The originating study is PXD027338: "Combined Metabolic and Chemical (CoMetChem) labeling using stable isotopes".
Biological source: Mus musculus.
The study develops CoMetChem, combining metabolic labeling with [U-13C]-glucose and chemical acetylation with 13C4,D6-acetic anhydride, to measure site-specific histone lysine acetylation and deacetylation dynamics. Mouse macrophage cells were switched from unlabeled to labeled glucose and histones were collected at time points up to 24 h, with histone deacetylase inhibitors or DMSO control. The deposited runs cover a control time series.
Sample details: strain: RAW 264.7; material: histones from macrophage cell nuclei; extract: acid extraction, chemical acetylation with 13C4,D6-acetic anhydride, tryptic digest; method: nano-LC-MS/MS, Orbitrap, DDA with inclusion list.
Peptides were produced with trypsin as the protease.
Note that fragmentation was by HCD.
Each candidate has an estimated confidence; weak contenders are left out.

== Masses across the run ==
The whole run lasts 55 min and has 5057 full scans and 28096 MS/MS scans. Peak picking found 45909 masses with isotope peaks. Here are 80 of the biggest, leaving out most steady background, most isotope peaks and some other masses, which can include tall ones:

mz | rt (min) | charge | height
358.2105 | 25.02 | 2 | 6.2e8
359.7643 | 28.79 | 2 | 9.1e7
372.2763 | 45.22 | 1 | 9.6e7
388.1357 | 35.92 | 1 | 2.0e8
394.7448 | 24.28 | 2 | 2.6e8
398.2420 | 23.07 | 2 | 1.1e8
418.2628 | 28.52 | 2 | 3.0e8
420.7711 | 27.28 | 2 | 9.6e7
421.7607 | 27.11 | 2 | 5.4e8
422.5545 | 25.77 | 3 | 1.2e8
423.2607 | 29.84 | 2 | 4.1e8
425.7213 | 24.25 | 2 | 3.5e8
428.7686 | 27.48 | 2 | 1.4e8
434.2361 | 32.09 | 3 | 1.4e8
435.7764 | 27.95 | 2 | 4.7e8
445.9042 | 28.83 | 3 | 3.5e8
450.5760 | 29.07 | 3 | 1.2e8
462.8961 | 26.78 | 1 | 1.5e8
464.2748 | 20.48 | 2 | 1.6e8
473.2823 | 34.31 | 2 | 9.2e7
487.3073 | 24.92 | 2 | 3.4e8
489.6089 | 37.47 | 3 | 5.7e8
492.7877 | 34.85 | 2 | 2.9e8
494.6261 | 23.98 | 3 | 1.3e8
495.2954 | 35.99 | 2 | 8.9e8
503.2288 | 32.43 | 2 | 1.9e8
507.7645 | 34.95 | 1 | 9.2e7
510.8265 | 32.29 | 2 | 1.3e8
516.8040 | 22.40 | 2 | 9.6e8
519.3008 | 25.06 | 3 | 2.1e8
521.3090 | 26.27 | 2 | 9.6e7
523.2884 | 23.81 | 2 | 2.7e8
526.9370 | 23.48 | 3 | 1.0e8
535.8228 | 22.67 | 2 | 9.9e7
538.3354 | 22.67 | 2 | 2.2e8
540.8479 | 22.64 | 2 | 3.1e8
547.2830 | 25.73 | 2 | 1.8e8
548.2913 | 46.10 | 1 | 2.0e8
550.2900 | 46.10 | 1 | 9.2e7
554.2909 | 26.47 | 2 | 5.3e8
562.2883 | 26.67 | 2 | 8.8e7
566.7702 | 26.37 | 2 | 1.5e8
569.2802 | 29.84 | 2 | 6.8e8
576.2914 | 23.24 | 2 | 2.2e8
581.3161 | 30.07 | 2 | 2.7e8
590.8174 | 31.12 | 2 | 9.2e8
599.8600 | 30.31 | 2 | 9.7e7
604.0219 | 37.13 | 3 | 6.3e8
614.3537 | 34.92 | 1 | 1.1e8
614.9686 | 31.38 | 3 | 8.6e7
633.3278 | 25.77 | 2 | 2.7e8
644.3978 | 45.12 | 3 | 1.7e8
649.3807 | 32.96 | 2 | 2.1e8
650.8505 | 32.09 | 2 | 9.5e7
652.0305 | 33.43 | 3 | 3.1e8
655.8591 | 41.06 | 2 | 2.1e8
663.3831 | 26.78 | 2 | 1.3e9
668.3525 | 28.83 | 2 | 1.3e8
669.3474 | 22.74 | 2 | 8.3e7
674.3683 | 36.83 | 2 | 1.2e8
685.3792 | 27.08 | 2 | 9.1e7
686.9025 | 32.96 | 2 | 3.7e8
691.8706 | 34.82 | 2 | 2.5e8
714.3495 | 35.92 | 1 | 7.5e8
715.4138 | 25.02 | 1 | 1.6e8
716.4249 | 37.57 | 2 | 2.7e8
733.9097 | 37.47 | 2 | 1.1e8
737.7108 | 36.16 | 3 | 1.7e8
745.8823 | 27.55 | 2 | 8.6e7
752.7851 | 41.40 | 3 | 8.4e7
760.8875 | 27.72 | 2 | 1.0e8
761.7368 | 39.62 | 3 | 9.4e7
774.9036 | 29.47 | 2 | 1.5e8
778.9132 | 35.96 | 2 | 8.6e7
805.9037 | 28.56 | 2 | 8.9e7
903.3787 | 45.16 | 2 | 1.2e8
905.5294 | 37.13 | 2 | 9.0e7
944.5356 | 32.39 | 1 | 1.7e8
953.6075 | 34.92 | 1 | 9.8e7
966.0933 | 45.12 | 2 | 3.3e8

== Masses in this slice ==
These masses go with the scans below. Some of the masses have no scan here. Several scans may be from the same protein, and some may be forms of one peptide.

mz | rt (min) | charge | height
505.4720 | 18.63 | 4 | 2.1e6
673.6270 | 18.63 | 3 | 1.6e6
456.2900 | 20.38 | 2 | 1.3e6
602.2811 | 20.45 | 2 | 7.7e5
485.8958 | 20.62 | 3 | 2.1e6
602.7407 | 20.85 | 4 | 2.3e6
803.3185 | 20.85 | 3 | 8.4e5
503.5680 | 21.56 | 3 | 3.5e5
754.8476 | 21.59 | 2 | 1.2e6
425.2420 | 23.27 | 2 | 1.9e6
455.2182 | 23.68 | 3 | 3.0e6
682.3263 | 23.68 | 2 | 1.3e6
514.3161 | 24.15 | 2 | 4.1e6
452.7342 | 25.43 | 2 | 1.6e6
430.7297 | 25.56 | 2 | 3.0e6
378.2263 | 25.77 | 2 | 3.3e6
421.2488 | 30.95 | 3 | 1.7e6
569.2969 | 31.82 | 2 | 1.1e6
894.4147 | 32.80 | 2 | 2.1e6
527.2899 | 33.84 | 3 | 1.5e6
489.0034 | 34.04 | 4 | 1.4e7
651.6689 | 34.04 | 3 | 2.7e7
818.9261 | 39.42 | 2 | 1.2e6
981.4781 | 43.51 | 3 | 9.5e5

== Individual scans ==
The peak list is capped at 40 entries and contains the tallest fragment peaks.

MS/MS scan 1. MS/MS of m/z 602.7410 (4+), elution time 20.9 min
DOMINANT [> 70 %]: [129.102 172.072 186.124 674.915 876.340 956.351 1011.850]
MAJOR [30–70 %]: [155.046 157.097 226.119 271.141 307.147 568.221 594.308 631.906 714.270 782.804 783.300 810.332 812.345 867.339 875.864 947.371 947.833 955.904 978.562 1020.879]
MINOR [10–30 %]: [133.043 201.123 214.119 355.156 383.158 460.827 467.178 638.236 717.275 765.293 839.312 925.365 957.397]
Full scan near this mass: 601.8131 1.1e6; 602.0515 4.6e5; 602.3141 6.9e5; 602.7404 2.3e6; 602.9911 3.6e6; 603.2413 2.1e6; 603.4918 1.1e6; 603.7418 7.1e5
Putative peptide: VGNVEC[Carbamidomethyl]GEGHFC[Carbamidomethyl]HDNQTC[Carbamidomethyl]C[Carbamidomethyl]K
Reliability: good
Also possible: nothing close
Labelled peaks: 307.147: y2, 467.178: y3, 568.221: y4, 810.332: y6, 925.365: y7, 157.097: b2, 271.141: b3, 129.102: a2, 133.043: immonium C(cam)

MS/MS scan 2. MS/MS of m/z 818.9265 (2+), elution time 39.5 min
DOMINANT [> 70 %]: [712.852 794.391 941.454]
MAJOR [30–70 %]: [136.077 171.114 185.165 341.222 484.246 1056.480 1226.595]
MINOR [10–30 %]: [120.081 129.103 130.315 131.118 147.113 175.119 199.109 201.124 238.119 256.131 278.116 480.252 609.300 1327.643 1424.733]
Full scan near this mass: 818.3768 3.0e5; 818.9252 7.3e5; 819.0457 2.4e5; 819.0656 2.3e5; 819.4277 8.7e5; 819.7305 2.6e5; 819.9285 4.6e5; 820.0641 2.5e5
Putative peptide: LVPTGLDFGQEGFTR
Reliability: firm
Also possible: nothing close
Labelled peaks: 175.119: y1, 480.252: y4, 609.300: y5, 794.391: y7, 941.454: y8, 1056.480: y9, 1226.595: y11, 1327.643: y12, 712.852: y13^2, 185.165: a2, 171.114: internal GL, 199.109: internal PT, 238.119: internal PTG-18, 256.131: internal PTG, 484.246: internal PTGLD, 120.081: immonium F

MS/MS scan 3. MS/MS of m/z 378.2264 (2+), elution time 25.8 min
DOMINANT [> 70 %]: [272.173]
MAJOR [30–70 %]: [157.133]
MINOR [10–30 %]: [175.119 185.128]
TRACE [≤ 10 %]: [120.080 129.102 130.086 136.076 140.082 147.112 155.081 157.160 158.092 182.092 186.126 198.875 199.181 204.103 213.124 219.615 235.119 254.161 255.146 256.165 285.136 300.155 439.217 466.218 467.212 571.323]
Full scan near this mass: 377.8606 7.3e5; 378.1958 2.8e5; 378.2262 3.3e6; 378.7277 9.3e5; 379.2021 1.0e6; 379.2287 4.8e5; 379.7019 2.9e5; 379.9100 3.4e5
Putative peptide: AIALDPR
Reliability: good
Also possible: nothing close
Labelled peaks: 175.119: y1, 272.173: y2, 571.323: y5, 185.128: b2, 256.165: b3, 158.092: y1-17, 254.161: y2-18, 255.146: y2-17, 157.133: a2, 300.155: internal ALD

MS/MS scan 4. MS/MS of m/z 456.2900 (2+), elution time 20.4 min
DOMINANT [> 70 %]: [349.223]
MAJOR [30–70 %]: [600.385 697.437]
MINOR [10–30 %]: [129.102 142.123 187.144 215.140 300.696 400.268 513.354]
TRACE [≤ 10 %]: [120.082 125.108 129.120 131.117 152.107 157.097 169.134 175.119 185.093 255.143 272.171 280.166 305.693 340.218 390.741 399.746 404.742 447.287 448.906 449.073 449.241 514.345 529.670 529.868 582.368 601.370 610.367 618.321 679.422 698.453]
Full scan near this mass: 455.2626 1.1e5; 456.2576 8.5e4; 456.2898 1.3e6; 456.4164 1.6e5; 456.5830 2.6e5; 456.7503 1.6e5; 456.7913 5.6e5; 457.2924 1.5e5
Putative peptide: TLPIRSPK
Reliability: tentative
Also possible: nothing close
Labelled peaks: 600.385: y5, 300.696: y5^2, 697.437: y6, 349.223: y6^2, 215.140: b2, 129.102: y1-18, 679.422: y6-18, 340.218: y6-18^2, 187.144: a2, 447.287: parent-18^2, 157.097: internal SP-28, 185.093: internal SP

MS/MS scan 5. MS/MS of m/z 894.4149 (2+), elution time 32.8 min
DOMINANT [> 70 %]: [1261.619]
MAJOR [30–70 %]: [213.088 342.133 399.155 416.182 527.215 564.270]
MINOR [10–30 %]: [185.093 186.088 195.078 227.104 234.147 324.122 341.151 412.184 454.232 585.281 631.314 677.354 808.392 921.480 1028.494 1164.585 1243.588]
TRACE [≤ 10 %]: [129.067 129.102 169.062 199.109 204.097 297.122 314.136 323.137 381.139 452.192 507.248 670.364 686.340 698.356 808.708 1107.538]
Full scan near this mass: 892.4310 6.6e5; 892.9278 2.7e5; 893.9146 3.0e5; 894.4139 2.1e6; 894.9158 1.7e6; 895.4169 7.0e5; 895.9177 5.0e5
Putative peptide: DPEGQPGGELMLGGTDSK
Reliability: firm
Also possible: nothing close
Labelled peaks: 234.147: y2, 507.248: y5, 564.270: y6, 677.354: y7, 808.392: y8, 921.480: y9, 1107.538: y11, 1261.619: y13, 631.314: y13^2, 213.088: b2, 342.133: b3, 399.155: b4, 527.215: b5, 129.102: y1-18, 686.340: y14-18^2, 195.078: b2-18, 324.122: b3-18, 185.093: a2, 314.136: a3, 186.088: internal GQ, 199.109: internal PE-28, 227.104: internal PE, 341.151: internal PGGE, 412.184: internal PEGQ, 454.232: internal PGGEL

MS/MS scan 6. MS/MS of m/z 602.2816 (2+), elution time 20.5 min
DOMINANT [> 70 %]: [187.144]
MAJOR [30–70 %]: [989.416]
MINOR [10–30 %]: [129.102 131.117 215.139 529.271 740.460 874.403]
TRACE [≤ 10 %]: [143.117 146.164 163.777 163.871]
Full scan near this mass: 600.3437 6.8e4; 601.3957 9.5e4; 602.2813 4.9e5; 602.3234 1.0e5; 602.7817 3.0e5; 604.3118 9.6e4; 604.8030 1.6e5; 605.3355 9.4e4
Putative peptide: TLDSEEEQPR
Reliability: good
Also possible: nothing close
Labelled peaks: 529.271: y4, 874.403: y7, 989.416: y8, 215.139: b2, 187.144: a2

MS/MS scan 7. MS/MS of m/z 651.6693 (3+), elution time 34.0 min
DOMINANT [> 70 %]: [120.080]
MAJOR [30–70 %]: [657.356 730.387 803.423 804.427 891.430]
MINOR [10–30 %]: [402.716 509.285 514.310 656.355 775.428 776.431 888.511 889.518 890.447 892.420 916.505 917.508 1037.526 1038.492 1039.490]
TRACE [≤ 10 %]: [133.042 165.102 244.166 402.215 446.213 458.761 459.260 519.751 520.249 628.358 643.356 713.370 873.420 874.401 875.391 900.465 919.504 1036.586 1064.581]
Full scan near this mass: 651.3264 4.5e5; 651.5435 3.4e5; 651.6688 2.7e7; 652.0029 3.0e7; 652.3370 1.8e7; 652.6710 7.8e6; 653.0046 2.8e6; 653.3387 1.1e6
Putative peptide: RPPSAFFLFC[Carbamidomethyl]SENRPK
Reliability: firm
Also possible: nothing close
Labelled peaks: 244.166: y2, 514.310: y4, 643.356: y5, 730.387: y6, 509.285: b5, 656.355: b6, 803.423: b7, 402.215: b7^2, 916.505: b8, 458.761: b8^2, 628.358: a6, 775.428: a7, 888.511: a8, 120.080: immonium F, 133.042: immonium C(cam)

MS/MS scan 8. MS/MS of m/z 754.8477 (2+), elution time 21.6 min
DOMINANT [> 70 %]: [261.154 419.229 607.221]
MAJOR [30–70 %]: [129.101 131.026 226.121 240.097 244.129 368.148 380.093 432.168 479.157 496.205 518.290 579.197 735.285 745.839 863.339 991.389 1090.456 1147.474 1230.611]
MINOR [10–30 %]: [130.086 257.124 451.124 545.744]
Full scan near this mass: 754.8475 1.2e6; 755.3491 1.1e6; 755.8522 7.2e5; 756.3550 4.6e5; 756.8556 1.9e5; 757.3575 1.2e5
Putative peptide: M[Oxidation]YD[Dehydrated]AQQQQVGTNK
Reliability: good
Also possible: nothing close
Labelled peaks: 261.154: y2, 419.229: y4, 518.290: y5, 479.157: b4, 607.221: b5, 735.285: b6, 863.339: b7, 991.389: b8, 1090.456: b9, 1147.474: b10, 129.101: y1-18, 130.086: y1-17, 244.129: y2-17, 745.839: parent-18^2, 257.124: internal QQ

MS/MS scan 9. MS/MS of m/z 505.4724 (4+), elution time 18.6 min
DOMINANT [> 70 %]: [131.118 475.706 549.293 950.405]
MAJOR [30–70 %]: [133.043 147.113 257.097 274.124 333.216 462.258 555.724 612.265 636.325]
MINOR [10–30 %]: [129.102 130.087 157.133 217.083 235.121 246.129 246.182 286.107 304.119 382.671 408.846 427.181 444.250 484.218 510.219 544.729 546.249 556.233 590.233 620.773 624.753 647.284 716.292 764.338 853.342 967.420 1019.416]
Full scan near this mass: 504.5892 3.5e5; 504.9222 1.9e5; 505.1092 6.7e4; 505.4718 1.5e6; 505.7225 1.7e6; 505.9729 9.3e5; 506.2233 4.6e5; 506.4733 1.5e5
Putative peptide: LC[Carbamidomethyl]PHEREDADC[Carbamidomethyl]SSESVK
Reliability: firm
Also possible: nothing close
Labelled peaks: 147.113: y1, 246.182: y2, 333.216: y3, 462.258: y4, 549.293: y5, 636.325: y6, 274.124: b2, 612.265: b10^2, 129.102: y1-18, 130.087: y1-17, 444.250: y4-18, 510.219: b8-18^2, 246.129: a2, 217.083: internal SE, 235.121: internal PH, 286.107: internal SSE-18, 304.119: internal SSE, 764.338: internal PHERED, 133.043: immonium C(cam)

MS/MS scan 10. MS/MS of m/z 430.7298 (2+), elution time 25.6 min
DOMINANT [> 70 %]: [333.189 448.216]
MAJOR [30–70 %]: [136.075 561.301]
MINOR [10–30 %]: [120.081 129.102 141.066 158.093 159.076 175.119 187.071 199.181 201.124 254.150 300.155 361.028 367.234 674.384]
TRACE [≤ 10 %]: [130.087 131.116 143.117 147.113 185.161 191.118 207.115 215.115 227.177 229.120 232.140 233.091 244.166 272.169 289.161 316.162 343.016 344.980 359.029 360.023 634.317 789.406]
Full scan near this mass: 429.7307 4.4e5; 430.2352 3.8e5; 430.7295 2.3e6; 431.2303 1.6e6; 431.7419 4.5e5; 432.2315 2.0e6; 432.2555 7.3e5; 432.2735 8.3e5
Putative peptide: ADLIDTGR
Reliability: firm
Also possible: nothing close
Labelled peaks: 175.119: y1, 232.140: y2, 333.189: y3, 448.216: y4, 561.301: y5, 674.384: y6, 789.406: y7, 187.071: b2, 300.155: b3, 158.093: y1-17, 215.115: y2-17, 316.162: y3-17, 159.076: a2, 199.181: internal LI-28, 201.124: internal DL-28, 227.177: internal LI, 229.120: internal DL

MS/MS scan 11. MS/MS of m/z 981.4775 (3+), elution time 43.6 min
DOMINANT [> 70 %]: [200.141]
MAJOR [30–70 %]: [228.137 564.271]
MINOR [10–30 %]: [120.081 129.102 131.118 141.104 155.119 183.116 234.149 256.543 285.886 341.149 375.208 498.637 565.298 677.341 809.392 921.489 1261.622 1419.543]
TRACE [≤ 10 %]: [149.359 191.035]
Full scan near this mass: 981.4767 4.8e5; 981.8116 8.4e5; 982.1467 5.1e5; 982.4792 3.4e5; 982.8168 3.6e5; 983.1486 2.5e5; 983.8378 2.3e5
Relative to scan 5, the neutral mass is about 1154.60 Da heavier. Shared peaks include scan 5's y2, y6, y9 and y13.
Putative peptide: NIFSFYLNRDPEGQPGGELMLGGTDSK
Reliability: good
Also possible: nothing close
Labelled peaks: 234.149: y2, 564.271: y6, 921.489: y9, 1261.622: y13, 228.137: b2, 375.208: b3, 200.141: a2, 341.149: internal PGGE, 120.081: immonium F

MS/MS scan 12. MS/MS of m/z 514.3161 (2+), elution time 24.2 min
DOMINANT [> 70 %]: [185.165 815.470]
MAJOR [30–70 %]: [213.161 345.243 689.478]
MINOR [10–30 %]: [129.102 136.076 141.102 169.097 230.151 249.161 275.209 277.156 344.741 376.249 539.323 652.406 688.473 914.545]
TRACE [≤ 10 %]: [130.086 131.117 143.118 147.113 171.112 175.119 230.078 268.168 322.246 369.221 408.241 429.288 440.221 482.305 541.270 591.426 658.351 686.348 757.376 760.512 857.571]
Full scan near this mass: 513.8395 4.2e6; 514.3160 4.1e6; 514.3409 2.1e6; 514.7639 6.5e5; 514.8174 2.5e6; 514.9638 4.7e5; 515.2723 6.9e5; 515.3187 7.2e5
Putative peptide: IVYLYTKK
Reliability: firm
Also possible: nothing close
Labelled peaks: 147.113: y1, 275.209: y2, 539.323: y4, 652.406: y5, 815.470: y6, 408.241: y6^2, 914.545: y7, 213.161: b2, 129.102: y1-18, 130.086: y1-17, 185.165: a2, 230.151: internal TK, 249.161: internal YL-28, 277.156: internal YL, 440.221: internal YLY, 541.270: internal YLYT, 136.076: immonium Y

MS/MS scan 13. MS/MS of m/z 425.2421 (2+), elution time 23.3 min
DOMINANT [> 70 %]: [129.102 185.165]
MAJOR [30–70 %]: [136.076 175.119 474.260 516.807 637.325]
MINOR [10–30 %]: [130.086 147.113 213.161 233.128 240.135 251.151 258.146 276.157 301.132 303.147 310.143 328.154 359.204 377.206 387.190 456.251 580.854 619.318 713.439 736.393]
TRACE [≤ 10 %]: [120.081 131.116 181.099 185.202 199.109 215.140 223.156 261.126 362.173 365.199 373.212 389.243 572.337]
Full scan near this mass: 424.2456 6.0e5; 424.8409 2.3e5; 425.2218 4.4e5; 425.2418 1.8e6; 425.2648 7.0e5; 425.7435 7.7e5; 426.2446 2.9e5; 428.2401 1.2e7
Putative peptide: IVYPTEK
Reliability: firm
Also possible: nothing close
Labelled peaks: 147.113: y1, 276.157: y2, 377.206: y3, 474.260: y4, 637.325: y5, 736.393: y6, 213.161: b2, 129.102: y1-18, 130.086: y1-17, 258.146: y2-18, 456.251: y4-18, 619.318: y5-18, 185.165: a2, 181.099: internal PT-18, 199.109: internal PT, 233.128: internal YP-28, 261.126: internal YP, 310.143: internal PTE-18, 328.154: internal PTE, 362.173: internal YPT, 136.076: immonium Y

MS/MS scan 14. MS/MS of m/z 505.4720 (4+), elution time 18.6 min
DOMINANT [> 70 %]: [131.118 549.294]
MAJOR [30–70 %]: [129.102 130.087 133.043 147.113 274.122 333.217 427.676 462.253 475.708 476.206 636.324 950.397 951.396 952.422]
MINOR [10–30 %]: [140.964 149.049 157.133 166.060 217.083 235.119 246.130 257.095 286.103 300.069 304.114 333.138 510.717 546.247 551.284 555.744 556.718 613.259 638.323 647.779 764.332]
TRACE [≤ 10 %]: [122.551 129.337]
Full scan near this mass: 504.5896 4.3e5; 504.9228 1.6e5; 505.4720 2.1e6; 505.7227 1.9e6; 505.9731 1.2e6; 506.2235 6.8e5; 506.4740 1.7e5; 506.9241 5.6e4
The same precursor as scan 9 and at about the same time. Recurring here: that scan's b2, y1, y3, y4, y5 and y6.
Putative peptide: LC[Carbamidomethyl]PHEREDADC[Carbamidomethyl]SSESVK
Reliability: good
Also possible: nothing close
Labelled peaks: 147.113: y1, 333.217: y3, 462.253: y4, 549.294: y5, 636.324: y6, 274.122: b2, 129.102: y1-18, 130.087: y1-17, 510.717: b8-17^2, 246.130: a2, 286.103: internal SSE-18, 304.114: internal SSE, 764.332: internal PHERED, 133.043: immonium C(cam)

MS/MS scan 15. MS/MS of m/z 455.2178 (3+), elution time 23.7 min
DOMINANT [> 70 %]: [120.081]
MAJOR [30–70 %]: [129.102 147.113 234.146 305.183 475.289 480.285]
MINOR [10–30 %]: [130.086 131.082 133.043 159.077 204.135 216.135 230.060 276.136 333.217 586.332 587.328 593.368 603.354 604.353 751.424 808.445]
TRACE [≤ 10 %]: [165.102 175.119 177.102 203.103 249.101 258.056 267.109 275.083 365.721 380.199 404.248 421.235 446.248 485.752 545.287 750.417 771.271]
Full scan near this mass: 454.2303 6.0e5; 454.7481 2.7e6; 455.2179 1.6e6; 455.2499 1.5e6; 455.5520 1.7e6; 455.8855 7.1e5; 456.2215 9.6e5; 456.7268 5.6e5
Putative peptide: C[Carbamidomethyl]NTEEHIFVSK
Reliability: firm
Also possible: nothing close
Labelled peaks: 147.113: y1, 234.146: y2, 333.217: y3, 480.285: y4, 593.368: y5, 365.721: y6^2, 545.287: y9^2, 275.083: b2, 771.271: b6, 129.102: y1-18, 130.086: y1-17, 216.135: y2-18, 421.235: y7-18^2, 485.752: y8-18^2, 258.056: b2-17, 133.043: a1, 249.101: internal EH-18, 267.109: internal EH, 120.081: immonium F
Looks chimeric with: TGFQAVTGK (2+, m/z 454.75): 159.077: b2, 204.135: y2, 305.183: y3, 475.289: y5, 603.354: y6, 750.417: y7

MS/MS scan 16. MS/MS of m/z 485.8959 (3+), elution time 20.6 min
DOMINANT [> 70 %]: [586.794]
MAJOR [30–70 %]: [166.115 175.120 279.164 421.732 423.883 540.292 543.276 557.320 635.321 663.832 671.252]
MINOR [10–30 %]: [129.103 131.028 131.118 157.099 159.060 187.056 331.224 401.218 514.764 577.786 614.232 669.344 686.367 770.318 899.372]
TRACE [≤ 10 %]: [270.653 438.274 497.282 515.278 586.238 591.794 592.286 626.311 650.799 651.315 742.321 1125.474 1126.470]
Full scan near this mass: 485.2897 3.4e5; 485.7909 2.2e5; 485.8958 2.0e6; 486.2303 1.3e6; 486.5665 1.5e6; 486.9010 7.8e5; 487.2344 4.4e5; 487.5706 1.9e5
Putative peptide: no reliable match

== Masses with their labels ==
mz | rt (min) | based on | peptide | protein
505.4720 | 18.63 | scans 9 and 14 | LC[Carbamidomethyl]PHEREDADC[Carbamidomethyl]SSESVK | Msr1
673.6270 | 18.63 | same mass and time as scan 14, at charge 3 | LC[Carbamidomethyl]PHEREDADC[Carbamidomethyl]SSESVK | Msr1
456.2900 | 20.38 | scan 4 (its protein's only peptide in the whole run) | TLPIRSPK (uncertain) | Rif1, if the peptide is right (rests on one peptide)
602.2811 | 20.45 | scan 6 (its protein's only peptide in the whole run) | TLDSEEEQPR | Hirip3 (rests on one peptide)
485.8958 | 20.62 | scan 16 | unknown | -
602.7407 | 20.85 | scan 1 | VGNVEC[Carbamidomethyl]GEGHFC[Carbamidomethyl]HDNQTC[Carbamidomethyl]C[Carbamidomethyl]K | Grn
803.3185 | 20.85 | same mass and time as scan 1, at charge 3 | VGNVEC[Carbamidomethyl]GEGHFC[Carbamidomethyl]HDNQTC[Carbamidomethyl]C[Carbamidomethyl]K | Grn
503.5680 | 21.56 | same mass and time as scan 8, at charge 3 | M[Oxidation]YD[Dehydrated]AQQQQVGTNK | Lrp1
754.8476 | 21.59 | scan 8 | M[Oxidation]YD[Dehydrated]AQQQQVGTNK | Lrp1
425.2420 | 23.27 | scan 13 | IVYPTEK | Lasp1
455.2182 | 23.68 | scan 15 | C[Carbamidomethyl]NTEEHIFVSK | Lamp1
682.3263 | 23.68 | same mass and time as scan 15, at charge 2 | C[Carbamidomethyl]NTEEHIFVSK | Lamp1
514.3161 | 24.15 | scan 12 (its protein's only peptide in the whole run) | IVYLYTKK | Rpl34 (rests on one peptide)
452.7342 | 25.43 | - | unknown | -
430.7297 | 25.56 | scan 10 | ADLIDTGR | Msr1
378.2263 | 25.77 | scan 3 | AIALDPR | Lrp1 (or a close relative)
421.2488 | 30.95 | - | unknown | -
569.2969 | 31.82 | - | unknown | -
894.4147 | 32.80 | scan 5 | DPEGQPGGELMLGGTDSK | Ctsd
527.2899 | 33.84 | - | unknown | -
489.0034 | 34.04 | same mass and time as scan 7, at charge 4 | RPPSAFFLFC[Carbamidomethyl]SENRPK | Hmgb2
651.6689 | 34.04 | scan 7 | RPPSAFFLFC[Carbamidomethyl]SENRPK | Hmgb2
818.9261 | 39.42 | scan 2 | LVPTGLDFGQEGFTR | Nop2
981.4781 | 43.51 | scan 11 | NIFSFYLNRDPEGQPGGELMLGGTDSK | Ctsd

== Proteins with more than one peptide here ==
- Scans 3 and 8: 2 peptides of Prolow-density lipoprotein receptor-related protein 1 (Lrp1, Q91ZX7). These scans cover residues 795-807 and 1392-1398 of its 4545 residues. 1 of the peptides could also come from a close relative.
- Scans 5 and 11: 2 peptides of Cathepsin D (Ctsd, P18242). These scans cover residues 225-251 of its 410 residues.
- Scans 9, 10 and 14: 2 peptides of Macrophage scavenger receptor types I and II (Msr1, Q3U2C3). These scans cover residues 11-27 and 137-144 of its 354 residues.